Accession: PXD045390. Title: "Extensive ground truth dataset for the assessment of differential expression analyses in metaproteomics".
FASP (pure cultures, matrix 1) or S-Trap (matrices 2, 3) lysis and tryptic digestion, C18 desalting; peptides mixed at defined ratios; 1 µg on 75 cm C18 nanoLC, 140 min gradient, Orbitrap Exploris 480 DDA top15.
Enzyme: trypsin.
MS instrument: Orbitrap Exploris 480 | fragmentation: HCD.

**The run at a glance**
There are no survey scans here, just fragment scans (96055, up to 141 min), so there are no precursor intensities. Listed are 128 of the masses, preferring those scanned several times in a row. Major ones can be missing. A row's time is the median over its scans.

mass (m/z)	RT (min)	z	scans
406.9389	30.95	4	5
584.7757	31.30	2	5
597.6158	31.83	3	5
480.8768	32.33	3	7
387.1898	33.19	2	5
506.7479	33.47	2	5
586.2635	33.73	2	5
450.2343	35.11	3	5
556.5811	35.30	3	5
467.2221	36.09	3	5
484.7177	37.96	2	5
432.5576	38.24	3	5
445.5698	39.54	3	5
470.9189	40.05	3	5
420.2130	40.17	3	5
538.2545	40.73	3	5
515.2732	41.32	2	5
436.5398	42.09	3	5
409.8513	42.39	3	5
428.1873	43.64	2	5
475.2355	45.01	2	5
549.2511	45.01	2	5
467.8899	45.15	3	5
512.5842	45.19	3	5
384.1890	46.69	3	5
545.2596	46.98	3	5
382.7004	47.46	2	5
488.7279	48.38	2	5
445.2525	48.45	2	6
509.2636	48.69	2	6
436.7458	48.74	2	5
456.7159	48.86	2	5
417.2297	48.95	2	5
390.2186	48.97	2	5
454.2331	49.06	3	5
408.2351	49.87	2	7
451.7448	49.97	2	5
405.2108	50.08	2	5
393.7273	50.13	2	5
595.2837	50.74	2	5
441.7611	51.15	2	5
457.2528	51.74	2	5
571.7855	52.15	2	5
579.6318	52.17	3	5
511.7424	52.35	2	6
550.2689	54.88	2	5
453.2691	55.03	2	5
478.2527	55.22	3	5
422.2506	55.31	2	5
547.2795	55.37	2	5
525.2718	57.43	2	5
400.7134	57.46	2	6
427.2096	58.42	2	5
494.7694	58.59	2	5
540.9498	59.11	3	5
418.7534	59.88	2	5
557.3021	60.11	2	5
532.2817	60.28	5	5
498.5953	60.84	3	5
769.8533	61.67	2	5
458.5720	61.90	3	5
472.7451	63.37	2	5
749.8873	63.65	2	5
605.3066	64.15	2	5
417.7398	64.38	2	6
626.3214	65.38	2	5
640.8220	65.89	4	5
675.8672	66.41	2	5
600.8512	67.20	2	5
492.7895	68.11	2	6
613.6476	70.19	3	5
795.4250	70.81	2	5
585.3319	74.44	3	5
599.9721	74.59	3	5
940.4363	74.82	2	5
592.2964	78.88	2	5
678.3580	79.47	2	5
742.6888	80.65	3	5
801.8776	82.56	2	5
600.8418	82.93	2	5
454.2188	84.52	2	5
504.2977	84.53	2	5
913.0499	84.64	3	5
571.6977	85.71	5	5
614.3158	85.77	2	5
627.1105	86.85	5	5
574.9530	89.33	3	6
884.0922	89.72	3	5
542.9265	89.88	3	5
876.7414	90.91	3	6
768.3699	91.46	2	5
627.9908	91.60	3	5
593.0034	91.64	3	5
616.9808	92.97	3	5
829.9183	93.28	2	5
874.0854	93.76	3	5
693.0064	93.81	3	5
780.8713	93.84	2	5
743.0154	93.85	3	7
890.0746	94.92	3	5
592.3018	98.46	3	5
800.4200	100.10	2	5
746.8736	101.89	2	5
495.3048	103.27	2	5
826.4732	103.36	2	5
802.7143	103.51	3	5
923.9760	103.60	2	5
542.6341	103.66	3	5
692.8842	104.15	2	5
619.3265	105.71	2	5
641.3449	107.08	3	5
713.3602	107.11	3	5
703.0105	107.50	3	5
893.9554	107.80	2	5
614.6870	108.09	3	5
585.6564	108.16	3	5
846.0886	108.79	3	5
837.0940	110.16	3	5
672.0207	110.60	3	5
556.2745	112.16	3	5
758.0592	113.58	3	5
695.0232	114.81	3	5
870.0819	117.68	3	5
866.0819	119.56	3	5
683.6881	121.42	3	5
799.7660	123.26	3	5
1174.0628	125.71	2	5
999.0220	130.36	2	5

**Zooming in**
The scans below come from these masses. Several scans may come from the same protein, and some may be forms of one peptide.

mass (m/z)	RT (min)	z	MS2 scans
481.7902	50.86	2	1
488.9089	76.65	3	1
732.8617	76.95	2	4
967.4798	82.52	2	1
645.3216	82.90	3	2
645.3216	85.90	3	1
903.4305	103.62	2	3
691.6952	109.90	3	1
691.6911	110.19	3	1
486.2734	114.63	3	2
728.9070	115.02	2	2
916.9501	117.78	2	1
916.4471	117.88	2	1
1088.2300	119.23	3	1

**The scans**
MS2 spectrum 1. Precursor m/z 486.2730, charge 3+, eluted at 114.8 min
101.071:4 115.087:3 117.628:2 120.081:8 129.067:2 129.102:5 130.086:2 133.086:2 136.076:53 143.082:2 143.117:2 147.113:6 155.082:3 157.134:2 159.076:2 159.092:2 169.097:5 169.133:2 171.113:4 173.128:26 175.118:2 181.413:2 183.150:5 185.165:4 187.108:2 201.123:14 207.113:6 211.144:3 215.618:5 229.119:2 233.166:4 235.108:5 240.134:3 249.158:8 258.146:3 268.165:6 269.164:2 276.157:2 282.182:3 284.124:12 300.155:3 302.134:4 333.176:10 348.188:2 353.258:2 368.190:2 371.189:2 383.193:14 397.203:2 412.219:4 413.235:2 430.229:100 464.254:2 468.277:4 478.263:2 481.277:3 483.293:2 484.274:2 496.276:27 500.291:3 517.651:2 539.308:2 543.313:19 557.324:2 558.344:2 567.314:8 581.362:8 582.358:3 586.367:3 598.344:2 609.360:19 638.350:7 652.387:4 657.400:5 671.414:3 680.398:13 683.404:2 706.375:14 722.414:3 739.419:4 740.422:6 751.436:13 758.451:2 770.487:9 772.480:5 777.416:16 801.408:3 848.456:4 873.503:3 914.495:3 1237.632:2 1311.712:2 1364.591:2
Candidate peptides:
- LPAVDIAAYIPGEK	almost certain, 99%
Peak annotations:
int. AA-CO: 115.087
y1-H2O: 129.102
y1-NH3: 130.086
immonium Y: 136.076
int. AA: 143.082
int. AV-CO: 143.117
y1: 147.113
int. PG: 155.082
int. PA: 169.097
int. AV: 171.113
a2: 183.150
int. DI-CO: 201.123
int. AY-CO: 207.113
b2: 211.144
y4²⁺: 215.618
int. DI: 229.119
int. AY: 235.108
y2-H2O: 258.146
int. PAV: 268.165
y2: 276.157
b3: 282.182
int. PGE: 284.124
int. DIA: 300.155
y3: 333.176
int. DIAA: 371.189
int. PAVD: 383.193
y4-H2O: 412.219
y4: 430.229
b5-H2O: 478.263
y9²⁺: 481.277
b5: 496.276
y5: 543.313
int. PAVDIA: 567.314
a6: 581.362
b6: 609.360
b7: 680.398
y6: 706.375
b8: 751.436
y7: 777.416
y8: 848.456
b9: 914.495

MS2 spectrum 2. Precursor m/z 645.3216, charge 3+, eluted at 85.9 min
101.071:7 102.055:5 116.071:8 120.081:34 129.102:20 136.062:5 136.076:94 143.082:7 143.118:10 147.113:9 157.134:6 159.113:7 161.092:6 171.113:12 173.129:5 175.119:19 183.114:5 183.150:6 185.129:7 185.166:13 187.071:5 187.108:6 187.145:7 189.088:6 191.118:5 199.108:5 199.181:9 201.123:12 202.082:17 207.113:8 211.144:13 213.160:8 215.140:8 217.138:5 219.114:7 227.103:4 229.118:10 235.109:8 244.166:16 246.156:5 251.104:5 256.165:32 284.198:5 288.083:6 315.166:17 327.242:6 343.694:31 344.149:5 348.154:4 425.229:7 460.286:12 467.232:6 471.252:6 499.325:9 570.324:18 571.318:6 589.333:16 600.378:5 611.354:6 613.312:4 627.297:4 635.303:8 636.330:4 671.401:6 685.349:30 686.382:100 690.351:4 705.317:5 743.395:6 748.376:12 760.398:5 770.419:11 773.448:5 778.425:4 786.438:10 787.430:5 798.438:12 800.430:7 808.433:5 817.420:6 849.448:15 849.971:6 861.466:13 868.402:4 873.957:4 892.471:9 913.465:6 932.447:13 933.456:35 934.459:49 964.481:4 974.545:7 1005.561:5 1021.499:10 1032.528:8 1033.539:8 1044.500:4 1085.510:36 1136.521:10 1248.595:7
Candidate peptides:
- KDGVAVDIDGDYPETLAR	almost certain, 99%
Peak annotations:
immonium E: 102.055
immonium Y: 136.076
y1: 175.119
b2-NH3: 227.103
y2: 246.156
int. DGD: 288.083
y6²⁺: 343.694
y7²⁺: 425.229
y4: 460.286
b5: 471.252
b6: 570.324
y5-H2O: 571.318
y5: 589.333
b7: 685.349
y6: 686.382
b8: 798.438
y15²⁺: 817.420
y7: 849.448
b9: 913.465
y8: 964.481
y9: 1021.499
b11: 1085.510
y10: 1136.521
b12: 1248.595

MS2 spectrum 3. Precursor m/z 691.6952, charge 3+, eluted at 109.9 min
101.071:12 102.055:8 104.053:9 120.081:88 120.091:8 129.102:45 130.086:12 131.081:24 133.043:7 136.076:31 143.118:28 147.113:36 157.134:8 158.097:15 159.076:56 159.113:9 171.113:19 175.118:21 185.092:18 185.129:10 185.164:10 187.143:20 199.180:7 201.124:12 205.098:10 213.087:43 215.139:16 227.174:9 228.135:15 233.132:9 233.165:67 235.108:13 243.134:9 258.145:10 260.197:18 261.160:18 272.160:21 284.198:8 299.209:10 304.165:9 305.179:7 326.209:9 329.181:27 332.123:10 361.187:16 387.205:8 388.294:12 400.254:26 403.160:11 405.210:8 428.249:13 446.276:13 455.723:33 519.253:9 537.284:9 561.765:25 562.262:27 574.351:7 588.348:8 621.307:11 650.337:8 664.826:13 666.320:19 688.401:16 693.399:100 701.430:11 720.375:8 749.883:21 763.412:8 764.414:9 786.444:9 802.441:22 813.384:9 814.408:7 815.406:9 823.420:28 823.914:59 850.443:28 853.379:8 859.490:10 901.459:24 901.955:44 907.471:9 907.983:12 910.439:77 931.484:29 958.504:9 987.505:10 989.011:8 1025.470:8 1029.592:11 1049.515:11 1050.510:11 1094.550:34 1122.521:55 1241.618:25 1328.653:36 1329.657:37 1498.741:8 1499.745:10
Candidate peptides:
- TGLGVFGLSFYENNADKLK	almost certain, 99%
Peak annotations:
immonium E: 102.055
immonium F: 120.081
y1-H2O: 129.102
y1-NH3: 130.086
a2: 131.081
immonium Y: 136.076
y1: 147.113
b2: 159.076
int. GLG: 228.135
int. GLS: 258.145
y2: 260.197
b3: 272.160
int. GVF: 304.165
b4: 329.181
int. GVFG: 361.187
y3: 388.294
a5: 400.254
int. FGLS: 405.210
b5: 428.249
y5: 574.351
y10²⁺: 621.307
y11²⁺: 664.826
y6: 688.401
y13²⁺: 749.883
y7: 802.441
y14-H2O²⁺: 814.408
y14²⁺: 823.420
y16²⁺: 901.459
y16²⁺ 13C: 901.955
y8: 931.484
y9: 1094.550
y10: 1241.618
y11: 1328.653
y11 13C: 1329.657
y13: 1498.741
y13 13C: 1499.745
Probably mixed in: FIPDPFFTEGGR/2 at m/z 691.84, with y1 175.118, b2 261.160, y5 519.253, y6 666.320, y7 813.384, y8 910.439, y9 1025.470, y10 1122.521

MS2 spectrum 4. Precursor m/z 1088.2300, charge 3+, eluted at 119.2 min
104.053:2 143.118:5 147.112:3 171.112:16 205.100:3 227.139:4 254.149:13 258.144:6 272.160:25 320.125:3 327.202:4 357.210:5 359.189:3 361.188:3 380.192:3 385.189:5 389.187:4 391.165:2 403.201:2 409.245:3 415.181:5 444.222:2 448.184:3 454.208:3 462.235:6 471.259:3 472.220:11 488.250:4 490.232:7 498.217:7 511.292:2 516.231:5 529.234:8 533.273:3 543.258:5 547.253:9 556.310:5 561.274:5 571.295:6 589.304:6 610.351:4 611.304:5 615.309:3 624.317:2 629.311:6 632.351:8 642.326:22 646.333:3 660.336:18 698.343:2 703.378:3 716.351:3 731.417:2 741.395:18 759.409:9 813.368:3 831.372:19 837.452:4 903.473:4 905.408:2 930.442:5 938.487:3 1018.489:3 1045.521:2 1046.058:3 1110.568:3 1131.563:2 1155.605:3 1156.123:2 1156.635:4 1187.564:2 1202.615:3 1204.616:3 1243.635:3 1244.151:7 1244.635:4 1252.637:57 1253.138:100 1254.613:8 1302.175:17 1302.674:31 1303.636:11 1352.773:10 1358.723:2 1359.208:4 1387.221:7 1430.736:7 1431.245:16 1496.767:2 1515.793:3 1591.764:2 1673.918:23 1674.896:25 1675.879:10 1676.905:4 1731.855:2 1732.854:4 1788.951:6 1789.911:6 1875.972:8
Candidate peptides:
- VATMSGIVPSTETISN(deam)GTYPVSRPLFFYVK	almost certain, 98%
Peak annotations:
immonium M: 104.053
a2: 143.118
y1: 147.112
b2: 171.112
b3-H2O: 254.149
int. SGI: 258.144
b3: 272.160
int. TMS: 320.125
b4-H2O: 385.189
int. MSGI: 389.187
int. ATMS: 391.165
b4: 403.201
y3: 409.245
int. PSTE: 415.181
a5: 462.235
b5-H2O: 472.220
b5: 490.232
int. PSTET: 516.231
b6-H2O: 529.234
b6: 547.253
y4: 556.310
int. PSTETI: 629.311
b7-H2O: 642.326
b7: 660.336
y5: 703.378
b8-H2O: 741.395
b8: 759.409
y14²⁺: 837.452
y16²⁺: 938.487
y9: 1156.635
y22-H2O²⁺: 1243.635
y22²⁺: 1252.637
y22²⁺ 13C: 1253.138
y23²⁺: 1302.175
y23²⁺ 13C: 1302.674
y11: 1352.773
y24²⁺: 1358.723
y25²⁺: 1387.221
y26²⁺: 1430.736
y26²⁺ 13C: 1431.245
y14: 1673.918
y15: 1788.951
y16: 1875.972

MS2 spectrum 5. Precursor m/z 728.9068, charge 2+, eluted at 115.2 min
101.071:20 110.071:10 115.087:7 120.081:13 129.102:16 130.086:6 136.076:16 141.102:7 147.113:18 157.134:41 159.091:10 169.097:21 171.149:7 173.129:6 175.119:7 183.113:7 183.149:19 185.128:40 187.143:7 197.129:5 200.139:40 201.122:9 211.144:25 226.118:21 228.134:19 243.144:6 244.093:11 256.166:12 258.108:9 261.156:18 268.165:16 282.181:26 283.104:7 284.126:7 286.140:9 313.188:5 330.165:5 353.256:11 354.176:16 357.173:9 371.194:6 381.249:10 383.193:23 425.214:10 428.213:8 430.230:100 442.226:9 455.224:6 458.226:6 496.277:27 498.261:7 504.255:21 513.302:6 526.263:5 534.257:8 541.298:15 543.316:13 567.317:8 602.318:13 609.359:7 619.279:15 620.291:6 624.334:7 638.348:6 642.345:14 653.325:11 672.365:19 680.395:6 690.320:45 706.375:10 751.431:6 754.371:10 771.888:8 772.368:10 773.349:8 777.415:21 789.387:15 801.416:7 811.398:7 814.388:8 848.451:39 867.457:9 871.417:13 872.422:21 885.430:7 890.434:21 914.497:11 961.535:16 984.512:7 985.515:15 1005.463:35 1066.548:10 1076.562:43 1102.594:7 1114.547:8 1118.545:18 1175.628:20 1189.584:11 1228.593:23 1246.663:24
Same neutral mass as scan 1, at another charge and at about the same time. Recurring here: scan 1's b8, b9, y1, y4, y5, y6, y7 and y8.
Candidate peptides:
- LPAVDIAAYIPGEK	almost certain, 99%
Peak annotations:
y1-H2O: 129.102
y1-NH3: 130.086
immonium Y: 136.076
y1: 147.113
a2: 183.149
b2: 211.144
int. IAA: 256.166
int. PAV: 268.165
b3: 282.181
int. PGE: 284.126
int. AVD: 286.140
a4: 353.256
int. DIAA: 371.194
b4: 381.249
int. PAVD: 383.193
y4: 430.230
b5: 496.277
y5: 543.316
int. PAVDIA: 567.317
b6: 609.359
y13²⁺: 672.365
b7: 680.395
y6: 706.375
b8: 751.431
y7: 777.415
y8: 848.451
b9: 914.497
y9: 961.535
y10: 1076.562
y11: 1175.628
y12: 1246.663

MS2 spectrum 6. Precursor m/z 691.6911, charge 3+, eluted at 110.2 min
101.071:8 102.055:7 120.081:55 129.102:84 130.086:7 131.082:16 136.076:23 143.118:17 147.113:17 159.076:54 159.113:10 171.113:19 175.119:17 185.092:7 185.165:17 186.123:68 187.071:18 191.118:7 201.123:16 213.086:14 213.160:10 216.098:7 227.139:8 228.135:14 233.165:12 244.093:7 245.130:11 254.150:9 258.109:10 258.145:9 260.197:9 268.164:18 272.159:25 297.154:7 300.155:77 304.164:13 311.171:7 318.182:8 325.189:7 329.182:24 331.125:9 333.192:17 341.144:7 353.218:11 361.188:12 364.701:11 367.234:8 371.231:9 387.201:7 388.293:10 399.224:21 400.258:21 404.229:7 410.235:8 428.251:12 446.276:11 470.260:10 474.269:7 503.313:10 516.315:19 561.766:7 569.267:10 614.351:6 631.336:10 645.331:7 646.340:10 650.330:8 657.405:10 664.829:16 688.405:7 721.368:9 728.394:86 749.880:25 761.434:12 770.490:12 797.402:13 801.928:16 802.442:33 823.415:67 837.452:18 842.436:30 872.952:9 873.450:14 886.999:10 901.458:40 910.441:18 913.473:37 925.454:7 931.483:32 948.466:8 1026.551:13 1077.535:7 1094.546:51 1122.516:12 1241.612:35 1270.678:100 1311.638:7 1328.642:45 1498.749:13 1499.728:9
The same precursor as scan 3 and at about the same time. Recurring here: scan 3's y9, y10, y11, y11²⁺, y13, y13²⁺, y14²⁺ and y16²⁺.
Candidate peptides:
- TGLGVFGLSFYENNADKLK	almost certain, 99%
Peak annotations:
immonium E: 102.055
immonium F: 120.081
y1-H2O: 129.102
y1-NH3: 130.086
a2: 131.082
immonium Y: 136.076
y1: 147.113
b2: 159.076
int. GLG: 228.135
b3-H2O: 254.150
int. GLS: 258.145
y2: 260.197
b3: 272.159
b4-H2O: 311.171
int. FGL: 318.182
b4: 329.182
int. GVFG: 361.188
y3: 388.293
a5: 400.258
b5-H2O: 410.235
b5: 428.251
y4: 503.313
y11²⁺: 664.829
y6: 688.405
y12²⁺: 721.368
y13²⁺: 749.880
y7: 802.442
y14²⁺: 823.415
y15²⁺: 872.952
y15²⁺ 13C: 873.450
y16²⁺: 901.458
y8-H2O: 913.473
y8: 931.483
y9: 1094.546
y10: 1241.612
y11: 1328.642
y13: 1498.749
b14: 1499.728
Probably mixed in: ADLVAFGKPFIANPDLVER/3 at m/z 691.37, with y1 175.119, b2 187.071, b3 300.155, y2 304.164, b4 399.224, b5 470.260, y4 516.315, y5 631.336, y6 728.394, y7 842.436, y9 1026.551, y11 1270.678

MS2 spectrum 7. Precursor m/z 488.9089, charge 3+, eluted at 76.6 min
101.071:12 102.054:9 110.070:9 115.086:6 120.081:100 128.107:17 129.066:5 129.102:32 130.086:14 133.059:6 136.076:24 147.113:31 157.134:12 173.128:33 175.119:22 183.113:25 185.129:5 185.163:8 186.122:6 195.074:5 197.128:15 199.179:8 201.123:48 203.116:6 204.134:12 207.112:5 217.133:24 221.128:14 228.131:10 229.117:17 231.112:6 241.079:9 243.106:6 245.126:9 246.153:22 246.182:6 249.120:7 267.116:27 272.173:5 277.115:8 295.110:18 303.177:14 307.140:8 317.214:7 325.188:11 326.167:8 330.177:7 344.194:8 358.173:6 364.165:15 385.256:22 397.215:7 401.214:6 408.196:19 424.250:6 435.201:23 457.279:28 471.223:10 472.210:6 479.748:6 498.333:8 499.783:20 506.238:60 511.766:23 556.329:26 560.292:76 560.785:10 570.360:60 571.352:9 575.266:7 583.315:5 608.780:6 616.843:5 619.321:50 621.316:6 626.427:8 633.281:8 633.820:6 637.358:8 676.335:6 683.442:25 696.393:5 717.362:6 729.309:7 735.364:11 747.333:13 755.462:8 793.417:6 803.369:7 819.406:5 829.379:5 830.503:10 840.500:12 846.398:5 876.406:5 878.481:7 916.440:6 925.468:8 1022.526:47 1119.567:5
Candidate peptides:
- EVFEQNVLAAGC(cam)K	almost certain, 99%
Peak annotations:
immonium Q: 101.071
a1: 102.054
immonium F: 120.081
y1-H2O: 129.102
y1-NH3: 130.086
y1: 147.113
a2: 201.123
b2: 229.117
y2: 307.140
b3-H2O: 358.173
y3: 364.165
y4: 435.201
y5: 506.238
y6: 619.321
b5: 633.281
b6: 747.333
b7-NH3: 829.379
b7: 846.398

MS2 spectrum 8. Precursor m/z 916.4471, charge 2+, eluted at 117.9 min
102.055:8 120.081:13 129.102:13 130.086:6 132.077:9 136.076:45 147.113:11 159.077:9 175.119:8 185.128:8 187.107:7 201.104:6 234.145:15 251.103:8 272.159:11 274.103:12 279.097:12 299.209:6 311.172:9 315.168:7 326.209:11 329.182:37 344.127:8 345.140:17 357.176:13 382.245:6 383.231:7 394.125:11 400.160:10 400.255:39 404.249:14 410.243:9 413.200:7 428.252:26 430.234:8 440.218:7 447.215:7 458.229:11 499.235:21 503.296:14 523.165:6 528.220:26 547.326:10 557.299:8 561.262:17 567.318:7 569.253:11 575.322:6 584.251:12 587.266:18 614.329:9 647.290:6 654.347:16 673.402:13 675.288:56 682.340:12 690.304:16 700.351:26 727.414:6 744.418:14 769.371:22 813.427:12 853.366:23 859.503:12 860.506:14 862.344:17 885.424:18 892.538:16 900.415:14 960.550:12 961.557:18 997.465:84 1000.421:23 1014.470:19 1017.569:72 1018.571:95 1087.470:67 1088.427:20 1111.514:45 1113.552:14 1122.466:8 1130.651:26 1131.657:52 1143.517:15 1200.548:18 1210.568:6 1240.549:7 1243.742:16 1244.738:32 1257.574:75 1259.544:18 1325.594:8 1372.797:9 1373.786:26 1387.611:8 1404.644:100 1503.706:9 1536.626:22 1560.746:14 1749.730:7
Compared with scan 6, this peptide measures about 241.17 Da lighter. The peaks in common include scan 6's b2, b3, b4, b5 and y1. Moved by the same mass: scan 6's y7 to 561.262 (y5 here), y8 to 690.304 (y6 here), y9 to 853.366 (y7 here), y10 to 1000.421 (y8 here), y11 to 1087.470 (y9 here).
Candidate peptides:
- TGLGVFGLSFYENNADK	almost certain, 99%
Peak annotations:
immonium E: 102.055
immonium F: 120.081
y1-H2O: 129.102
y1-NH3: 130.086
immonium Y: 136.076
y1: 147.113
b2: 159.077
b3: 272.159
b4-H2O: 311.172
y3-H2O: 315.168
b4: 329.182
a5: 400.255
b5-H2O: 410.243
b5: 428.252
y4: 447.215
a6: 547.326
b6-H2O: 557.299
y5: 561.262
b6: 575.322
b7-H2O: 614.329
y6: 690.304
b8-H2O: 727.414
y7: 853.366
y8: 1000.421
y9: 1087.470
y10: 1200.548
y11-NH3: 1240.549
y11: 1257.574
y12-NH3: 1387.611
y12: 1404.644
y13: 1503.706
y14: 1560.746
Probably mixed in: DFHQFPLEEDYDVNPMDSYGLSK/3 at m/z 916.07, with y2 234.145, b3 400.160, y4 404.249, b4 528.220, y5 567.318, y6 654.347, b5 675.288, y7 769.371, b7 885.424, y8 900.415, y9 997.465, b8 1014.470, y10 1111.514, b9 1143.517, y11 1210.568, b12 1536.626, b14 1749.730

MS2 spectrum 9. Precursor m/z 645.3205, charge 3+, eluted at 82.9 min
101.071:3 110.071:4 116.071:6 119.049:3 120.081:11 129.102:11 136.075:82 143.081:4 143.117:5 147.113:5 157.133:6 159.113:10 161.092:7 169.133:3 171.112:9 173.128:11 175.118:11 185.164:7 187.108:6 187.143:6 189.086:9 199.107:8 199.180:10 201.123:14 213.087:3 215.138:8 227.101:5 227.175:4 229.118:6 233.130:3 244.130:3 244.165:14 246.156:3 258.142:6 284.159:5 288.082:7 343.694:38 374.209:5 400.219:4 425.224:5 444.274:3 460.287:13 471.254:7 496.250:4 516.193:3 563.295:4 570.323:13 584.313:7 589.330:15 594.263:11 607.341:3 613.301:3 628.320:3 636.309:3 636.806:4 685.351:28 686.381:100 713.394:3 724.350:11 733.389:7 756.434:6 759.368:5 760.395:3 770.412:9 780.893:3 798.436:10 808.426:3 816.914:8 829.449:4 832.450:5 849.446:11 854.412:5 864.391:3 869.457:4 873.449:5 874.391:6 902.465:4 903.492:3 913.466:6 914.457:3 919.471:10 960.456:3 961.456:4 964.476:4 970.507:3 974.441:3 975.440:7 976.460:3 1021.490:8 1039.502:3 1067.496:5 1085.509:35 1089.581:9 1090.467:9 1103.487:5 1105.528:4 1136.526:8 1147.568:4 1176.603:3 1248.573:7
The same precursor as scan 2, but 3 min earlier. Shared peaks include scan 2's y5, y6, y6²⁺, y7, y7²⁺, y8, y9 and y10.
Candidate peptides:
- KDGVAVDIDGDYPETLAR	almost certain, 99%
Peak annotations:
immonium Y: 136.075
int. VA-CO: 143.117
int. VA: 171.112
y1: 175.118
int. TL-CO: 187.143
int. DI-CO: 201.123
int. TL: 215.138
b2-NH3: 227.101
int. DI: 229.118
b2: 244.130
y2: 246.156
int. DGD: 288.082
y6²⁺: 343.694
b4: 400.219
y7²⁺: 425.224
y4: 460.287
b5: 471.254
b6: 570.323
y5: 589.330
b7: 685.351
y6: 686.381
y14-NH3²⁺: 759.368
b8: 798.436
y7: 849.446
b9: 913.466
y8: 964.476
y9: 1021.490
b11-H2O: 1067.496
b11: 1085.509
y10: 1136.526
b12: 1248.573

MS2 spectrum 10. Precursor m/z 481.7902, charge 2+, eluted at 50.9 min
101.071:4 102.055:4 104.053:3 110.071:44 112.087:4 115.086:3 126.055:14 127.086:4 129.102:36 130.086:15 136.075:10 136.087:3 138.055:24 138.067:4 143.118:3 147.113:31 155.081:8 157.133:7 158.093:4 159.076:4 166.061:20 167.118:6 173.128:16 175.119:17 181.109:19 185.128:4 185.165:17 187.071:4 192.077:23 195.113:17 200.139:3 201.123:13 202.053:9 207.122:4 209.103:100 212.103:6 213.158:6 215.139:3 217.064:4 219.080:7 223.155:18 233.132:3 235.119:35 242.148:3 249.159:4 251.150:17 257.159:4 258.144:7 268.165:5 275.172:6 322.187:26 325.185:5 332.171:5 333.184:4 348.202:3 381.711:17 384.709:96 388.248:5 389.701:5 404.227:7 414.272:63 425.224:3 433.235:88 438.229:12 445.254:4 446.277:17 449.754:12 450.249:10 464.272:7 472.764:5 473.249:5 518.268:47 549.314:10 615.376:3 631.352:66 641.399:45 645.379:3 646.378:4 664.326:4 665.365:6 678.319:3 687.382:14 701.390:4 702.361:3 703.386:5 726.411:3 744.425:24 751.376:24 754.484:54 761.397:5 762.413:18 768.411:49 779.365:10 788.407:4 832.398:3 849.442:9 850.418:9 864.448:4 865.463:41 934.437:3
Candidate peptides:
- AHLGAVPGLK	almost certain, 99%
Peak annotations:
immonium H: 110.071
y1-H2O: 129.102
y1-NH3: 130.086
y1: 147.113
a2: 181.109
b2: 209.103
int. LGA: 242.148
int. AVP: 268.165
b3: 322.187
int. GAVP: 325.185
y4: 414.272
y9²⁺: 446.277
b5: 450.249
b6: 549.314
y7: 641.399
b8: 703.386
y8: 754.484

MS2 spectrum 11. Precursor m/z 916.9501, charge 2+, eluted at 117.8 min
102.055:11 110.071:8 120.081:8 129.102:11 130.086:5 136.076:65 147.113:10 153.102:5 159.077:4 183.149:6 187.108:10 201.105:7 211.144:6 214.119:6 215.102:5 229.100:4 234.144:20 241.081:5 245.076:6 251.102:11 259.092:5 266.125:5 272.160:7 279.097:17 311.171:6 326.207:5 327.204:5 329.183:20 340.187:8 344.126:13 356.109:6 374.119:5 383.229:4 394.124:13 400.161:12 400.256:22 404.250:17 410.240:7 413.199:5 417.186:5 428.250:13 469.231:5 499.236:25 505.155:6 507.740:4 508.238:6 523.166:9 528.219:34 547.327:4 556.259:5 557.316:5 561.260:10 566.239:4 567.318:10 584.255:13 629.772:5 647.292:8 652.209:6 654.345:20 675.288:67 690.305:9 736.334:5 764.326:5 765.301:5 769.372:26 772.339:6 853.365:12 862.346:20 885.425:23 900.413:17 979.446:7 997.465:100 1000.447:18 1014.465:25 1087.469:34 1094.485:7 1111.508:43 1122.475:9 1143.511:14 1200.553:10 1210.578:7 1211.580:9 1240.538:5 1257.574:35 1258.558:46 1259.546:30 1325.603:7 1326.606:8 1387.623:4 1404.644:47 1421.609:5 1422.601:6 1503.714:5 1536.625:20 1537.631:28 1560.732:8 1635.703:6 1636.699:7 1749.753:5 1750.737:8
Candidate peptides:
- TGLGVFGLSFYENNADK at M+1	almost certain, 99%
Peak annotations:
immonium E: 102.055
immonium F: 120.081
y1-H2O: 129.102
y1-NH3: 130.086
immonium Y: 136.076
y1: 147.113
b2: 159.077
b3: 272.160
b4-H2O: 311.171
int. GLGV: 327.204
b4: 329.183
a5: 400.256
b5-H2O: 410.240
b5: 428.250
y5: 561.260
y6: 690.305
y7: 853.365
y9: 1087.469
y10: 1200.553
y11-NH3: 1240.538
y11: 1257.574
y12-NH3: 1387.623
y12: 1404.644
y13: 1503.714
y14: 1560.732

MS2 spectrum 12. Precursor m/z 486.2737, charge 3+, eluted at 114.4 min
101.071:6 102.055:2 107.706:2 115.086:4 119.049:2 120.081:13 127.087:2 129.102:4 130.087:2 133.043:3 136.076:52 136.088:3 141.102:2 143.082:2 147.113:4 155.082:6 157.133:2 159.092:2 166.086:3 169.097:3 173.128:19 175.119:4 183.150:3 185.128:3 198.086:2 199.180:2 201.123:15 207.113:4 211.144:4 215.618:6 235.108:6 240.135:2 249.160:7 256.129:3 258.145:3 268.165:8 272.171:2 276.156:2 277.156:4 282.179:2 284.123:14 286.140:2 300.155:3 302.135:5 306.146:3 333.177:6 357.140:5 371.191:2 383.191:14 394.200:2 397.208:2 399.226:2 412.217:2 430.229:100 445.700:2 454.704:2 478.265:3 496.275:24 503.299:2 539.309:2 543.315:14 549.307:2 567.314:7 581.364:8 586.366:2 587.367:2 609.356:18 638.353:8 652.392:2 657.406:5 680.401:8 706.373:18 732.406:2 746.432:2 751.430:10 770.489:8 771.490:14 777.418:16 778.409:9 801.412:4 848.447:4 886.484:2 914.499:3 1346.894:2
Same neutral mass as scan 5, at another charge. The peaks in common include that scan's b8, b9, y1, y4, y5, y6, y7 and y8.
Candidate peptides:
- LPAVDIAAYIPGEK	almost certain, 99%
Peak annotations:
immonium E: 102.055
int. AA-CO: 115.086
int. PG-CO: 127.087
y1-H2O: 129.102
y1-NH3: 130.087
immonium Y: 136.076
int. PA-CO: 141.102
int. AA: 143.082
y1: 147.113
int. PG: 155.082
int. IA-CO: 157.133
int. PA: 169.097
a2: 183.150
int. IA: 185.128
int. AY-CO: 207.113
b2: 211.144
y4²⁺: 215.618
int. AY: 235.108
int. YI-CO: 249.160
y2-H2O: 258.145
int. PAV: 268.165
y2: 276.156
int. YI: 277.156
b3: 282.179
int. PGE: 284.123
int. AVD: 286.140
int. DIA: 300.155
int. AAY: 306.146
y3: 333.177
int. DIAA: 371.191
int. PAVD: 383.191
int. IPGE: 397.208
int. AVDI: 399.226
y4-H2O: 412.217
y4: 430.229
b5-H2O: 478.265
b5: 496.275
y5: 543.315
int. PAVDIA: 567.314
a6: 581.364
b6: 609.356
b7: 680.401
y6: 706.373
b8: 751.430
y7: 777.418
y8: 848.447
b9: 914.499

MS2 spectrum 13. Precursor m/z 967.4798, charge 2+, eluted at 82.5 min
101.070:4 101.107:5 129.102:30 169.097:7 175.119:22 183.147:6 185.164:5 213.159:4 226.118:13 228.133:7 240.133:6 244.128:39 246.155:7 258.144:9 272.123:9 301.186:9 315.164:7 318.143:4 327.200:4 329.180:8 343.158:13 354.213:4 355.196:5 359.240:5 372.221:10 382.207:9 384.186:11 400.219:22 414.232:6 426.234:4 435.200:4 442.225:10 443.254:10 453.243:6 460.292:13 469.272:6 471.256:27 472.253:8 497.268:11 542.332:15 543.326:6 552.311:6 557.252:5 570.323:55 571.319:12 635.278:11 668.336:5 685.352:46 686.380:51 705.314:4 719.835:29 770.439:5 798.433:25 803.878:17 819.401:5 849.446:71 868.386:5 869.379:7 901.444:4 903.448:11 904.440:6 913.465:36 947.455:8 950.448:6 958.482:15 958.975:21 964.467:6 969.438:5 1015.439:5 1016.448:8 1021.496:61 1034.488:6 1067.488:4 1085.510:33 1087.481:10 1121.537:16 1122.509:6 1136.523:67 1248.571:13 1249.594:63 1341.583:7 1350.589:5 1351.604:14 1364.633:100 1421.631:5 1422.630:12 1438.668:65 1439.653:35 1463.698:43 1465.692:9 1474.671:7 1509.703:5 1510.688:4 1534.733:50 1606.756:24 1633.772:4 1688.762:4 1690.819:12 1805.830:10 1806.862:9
The same neutral mass as scan 2, in a different charge state, but 3 min earlier. Shared peaks include scan 2's y1, y2, y4, y6, y7, y8, y9 and y10.
Candidate peptides:
- KDGVAVDIDGDYPETLAR	almost certain, 99%
Peak annotations:
a1: 101.107
y1: 175.119
b2-H2O: 226.118
int. GVA: 228.133
b2: 244.128
y2: 246.155
int. DGV: 272.123
int. GVAV: 327.200
int. DGVA: 343.158
y3: 359.240
a4: 372.221
b4-H2O: 382.207
b4: 400.219
y4-NH3: 443.254
b5-H2O: 453.243
y4: 460.292
b5: 471.256
a6: 542.332
b6-H2O: 552.311
b6: 570.323
y5-H2O: 571.319
b7: 685.352
y6: 686.380
a8: 770.439
b8: 798.433
y7: 849.446
b9: 913.465
y8-NH3: 947.455
precursor-H2O²⁺: 958.482
precursor-NH3²⁺: 958.975
y8: 964.467
y9: 1021.496
b11-H2O: 1067.488
b11: 1085.510
y10: 1136.523
b12: 1248.571
y11: 1249.594
y12: 1364.633
y13: 1463.698
b14: 1474.671
y14: 1534.733
y16: 1690.819
y17: 1805.830

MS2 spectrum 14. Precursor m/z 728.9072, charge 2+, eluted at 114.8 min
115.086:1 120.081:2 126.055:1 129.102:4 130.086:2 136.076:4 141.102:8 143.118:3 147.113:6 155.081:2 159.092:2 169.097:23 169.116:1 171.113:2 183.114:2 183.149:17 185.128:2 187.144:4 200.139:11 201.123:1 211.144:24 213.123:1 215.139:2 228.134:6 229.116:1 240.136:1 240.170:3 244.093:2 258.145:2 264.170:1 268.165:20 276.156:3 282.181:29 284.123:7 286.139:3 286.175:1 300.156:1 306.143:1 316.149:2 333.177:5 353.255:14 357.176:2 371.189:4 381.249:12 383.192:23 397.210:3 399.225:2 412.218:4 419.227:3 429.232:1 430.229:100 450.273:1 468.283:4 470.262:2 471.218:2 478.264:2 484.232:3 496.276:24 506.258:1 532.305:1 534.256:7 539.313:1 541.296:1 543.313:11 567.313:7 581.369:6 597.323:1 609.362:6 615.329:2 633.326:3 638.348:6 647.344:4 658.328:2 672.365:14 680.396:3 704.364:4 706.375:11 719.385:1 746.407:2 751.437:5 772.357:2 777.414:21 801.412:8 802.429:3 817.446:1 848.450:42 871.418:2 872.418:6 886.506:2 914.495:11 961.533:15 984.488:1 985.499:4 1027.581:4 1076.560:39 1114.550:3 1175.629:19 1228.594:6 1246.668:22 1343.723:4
Same neutral mass as scan 12, in a different charge state and at about the same time. Recurring here: scan 12's y1, y2, y3, y4, y5, y6, y7 and y8.
Candidate peptides:
- LPAVDIAAYIPGEK	almost certain, 99%
Peak annotations:
y1-H2O: 129.102
y1-NH3: 130.086
immonium Y: 136.076
int. PA-CO: 141.102
int. AV-CO: 143.118
y1: 147.113
int. PG: 155.081
int. PA: 169.097
int. AV: 171.113
a2: 183.149
int. IA: 185.128
b2: 211.144
y2-H2O: 258.145
b3-H2O: 264.170
int. PAV: 268.165
y2: 276.156
b3: 282.181
int. PGE: 284.123
int. AVD: 286.139
int. DIA: 300.156
int. AAY: 306.143
y3-NH3: 316.149
y3: 333.177
a4: 353.255
int. DIAA: 371.189
b4: 381.249
int. PAVD: 383.192
int. IPGE: 397.210
int. AVDI: 399.225
y4-H2O: 412.218
int. IAAY: 419.227
y4: 430.229
a5: 468.283
b5-H2O: 478.264
b5: 496.276
y5: 543.313
int. PAVDIA: 567.313
a6: 581.369
b6: 609.362
y12-NH3²⁺: 615.329
y13²⁺: 672.365
b7: 680.396
y6: 706.375
b8: 751.437
y7: 777.414
y8: 848.450
a9: 886.506
b9: 914.495
y9: 961.533
b10: 1027.581
y10: 1076.560
y11: 1175.629
y12: 1246.668
y13: 1343.723

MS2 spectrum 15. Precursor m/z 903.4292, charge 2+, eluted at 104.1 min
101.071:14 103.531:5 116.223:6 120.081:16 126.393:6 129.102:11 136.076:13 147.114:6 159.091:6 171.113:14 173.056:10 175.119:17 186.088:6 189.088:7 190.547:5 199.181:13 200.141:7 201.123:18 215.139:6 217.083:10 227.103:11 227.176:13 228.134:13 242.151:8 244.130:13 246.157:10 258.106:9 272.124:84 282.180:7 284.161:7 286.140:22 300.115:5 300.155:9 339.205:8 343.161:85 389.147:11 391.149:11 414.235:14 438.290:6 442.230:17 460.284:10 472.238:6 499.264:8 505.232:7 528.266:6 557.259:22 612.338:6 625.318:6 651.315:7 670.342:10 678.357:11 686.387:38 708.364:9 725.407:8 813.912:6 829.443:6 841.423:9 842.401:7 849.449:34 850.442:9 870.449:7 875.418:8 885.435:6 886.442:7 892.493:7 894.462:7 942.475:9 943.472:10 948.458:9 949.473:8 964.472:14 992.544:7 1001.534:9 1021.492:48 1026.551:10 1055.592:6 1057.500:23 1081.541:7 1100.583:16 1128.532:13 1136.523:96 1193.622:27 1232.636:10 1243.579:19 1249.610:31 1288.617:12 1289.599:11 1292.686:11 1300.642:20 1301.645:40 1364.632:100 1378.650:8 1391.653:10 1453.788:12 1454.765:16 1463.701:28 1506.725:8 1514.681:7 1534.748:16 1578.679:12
Compared with scan 9, the neutral mass is about 128.10 Da lighter. Shared peaks include scan 9's y1, y2, y4, y6, y7, y8, y9 and y10. Moved by the same mass: scan 9's b4 to 272.124 (b3 here), b5 to 343.161 (b4 here), b6 to 442.230 (b5 here), b7 to 557.259 (b6 here), b8 to 670.342 (b7 here).
Candidate peptides:
- DGVAVDIDGDYPETLAR	almost certain, 99%
Peak annotations:
immonium Y: 136.076
int. VA: 171.113
b2: 173.056
y1: 175.119
int. TL: 215.139
int. PE: 227.103
int. GVA: 228.134
a3: 244.130
y2: 246.157
b3: 272.124
int. AVD: 286.140
b4: 343.161
a5: 414.235
b5: 442.230
y4: 460.284
b6: 557.259
b7: 670.342
y6: 686.387
y7: 849.449
y8: 964.472
y9: 1021.492
y10: 1136.523
y11: 1249.610
y12: 1364.632
y13: 1463.701
y14: 1534.748

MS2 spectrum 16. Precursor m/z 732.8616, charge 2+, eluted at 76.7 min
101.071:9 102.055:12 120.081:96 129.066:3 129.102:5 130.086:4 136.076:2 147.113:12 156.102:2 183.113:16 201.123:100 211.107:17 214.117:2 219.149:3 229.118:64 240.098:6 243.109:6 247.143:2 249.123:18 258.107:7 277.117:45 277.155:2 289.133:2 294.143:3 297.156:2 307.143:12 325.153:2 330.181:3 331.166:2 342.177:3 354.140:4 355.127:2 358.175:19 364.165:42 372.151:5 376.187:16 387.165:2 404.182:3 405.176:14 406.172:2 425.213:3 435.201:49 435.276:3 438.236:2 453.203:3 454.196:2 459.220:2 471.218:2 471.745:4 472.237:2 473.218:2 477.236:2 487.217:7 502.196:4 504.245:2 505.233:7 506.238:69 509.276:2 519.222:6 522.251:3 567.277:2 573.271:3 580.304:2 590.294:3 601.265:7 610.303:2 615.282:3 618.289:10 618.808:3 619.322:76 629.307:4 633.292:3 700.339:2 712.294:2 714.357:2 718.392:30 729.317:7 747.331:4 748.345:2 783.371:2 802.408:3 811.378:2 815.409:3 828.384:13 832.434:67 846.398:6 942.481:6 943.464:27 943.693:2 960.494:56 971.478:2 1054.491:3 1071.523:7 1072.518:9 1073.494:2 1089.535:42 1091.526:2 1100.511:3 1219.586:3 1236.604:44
The same neutral mass as scan 7, in a different charge state and at about the same time. Recurring here: scan 7's b6, b7, y1, y2, y3, y4, y5 and y6.
Candidate peptides:
- EVFEQNVLAAGC(cam)K	almost certain, 99%
Peak annotations:
immonium Q: 101.071
a1: 102.055
immonium F: 120.081
int. AG: 129.066
y1-H2O: 129.102
y1-NH3: 130.086
y1: 147.113
a2: 201.123
b2-H2O: 211.107
int. NV: 214.117
int. VF-CO: 219.149
b2: 229.118
int. EQ-H2O: 240.098
int. QN: 243.109
int. VF: 247.143
int. FE-CO: 249.123
int. EQ: 258.107
int. FE: 277.117
y2-H2O: 289.133
y2: 307.143
int. QNV: 342.177
int. EQN-H2O: 354.140
b3-H2O: 358.175
y3: 364.165
int. EQN: 372.151
b3: 376.187
int. FEQ-H2O: 387.165
int. FEQ: 405.176
y4: 435.201
int. EQNV: 471.218
y9-NH3²⁺: 472.237
a4: 477.236
b4-H2O: 487.217
int. VFEQ: 504.245
b4: 505.233
y5: 506.238
int. FEQN: 519.222
b5-H2O: 615.282
y11²⁺: 618.808
y6: 619.322
b5: 633.292
y7: 718.392
b6-H2O: 729.317
b6: 747.331
y8-NH3: 815.409
b7-H2O: 828.384
y8: 832.434
b7: 846.398
y9-NH3: 943.464
y9: 960.494
y10-H2O: 1071.523
y10-H2O 13C: 1072.518
y10: 1089.535
y11-NH3: 1219.586
y11: 1236.604

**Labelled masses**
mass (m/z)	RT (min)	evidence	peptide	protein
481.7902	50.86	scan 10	AHLGAVPGLK	Solute-binding component of ABC transporter (Q1MLW7)
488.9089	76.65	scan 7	EVFEQNVLAAGC(cam)K	Solute-binding component of ABC transporter (Q1MLW7)
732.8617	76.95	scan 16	EVFEQNVLAAGC(cam)K	Solute-binding component of ABC transporter (Q1MLW7)
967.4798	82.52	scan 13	KDGVAVDIDGDYPETLAR	Solute-binding component of ABC transporter (Q1MLW7)
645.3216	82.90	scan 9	KDGVAVDIDGDYPETLAR	Solute-binding component of ABC transporter (Q1MLW7)
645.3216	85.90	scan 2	KDGVAVDIDGDYPETLAR	Solute-binding component of ABC transporter (Q1MLW7)
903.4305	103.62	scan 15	DGVAVDIDGDYPETLAR	Solute-binding component of ABC transporter (Q1MLW7)
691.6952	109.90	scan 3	TGLGVFGLSFYENNADKLK	Solute-binding component of ABC transporter (Q1MLW7)
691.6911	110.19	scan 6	TGLGVFGLSFYENNADKLK	Solute-binding component of ABC transporter (Q1MLW7)
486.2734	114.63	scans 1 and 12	LPAVDIAAYIPGEK	Solute-binding component of ABC transporter (Q1MLW7)
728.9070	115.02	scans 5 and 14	LPAVDIAAYIPGEK	Solute-binding component of ABC transporter (Q1MLW7)
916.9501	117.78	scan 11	TGLGVFGLSFYENNADK at M+1	Solute-binding component of ABC transporter (Q1MLW7)
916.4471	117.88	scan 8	TGLGVFGLSFYENNADK	Solute-binding component of ABC transporter (Q1MLW7)
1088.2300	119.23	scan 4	VATMSGIVPSTETISN(deam)GTYPVSRPLFFYVK	Solute-binding component of ABC transporter (Q1MLW7)

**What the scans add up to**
- Scans 1, 2, 3, 4, 5, 6, 7, 8, 9, 10, 11, 12, 13, 14, 15 and 16: 8 peptides of Solute-binding component of ABC transporter (RL0542, Q1MLW7, Rhizobium johnstonii). These scans cover residues 161-174, 179-191, 218-235, 241-289 and 291-300 of its 344 residues.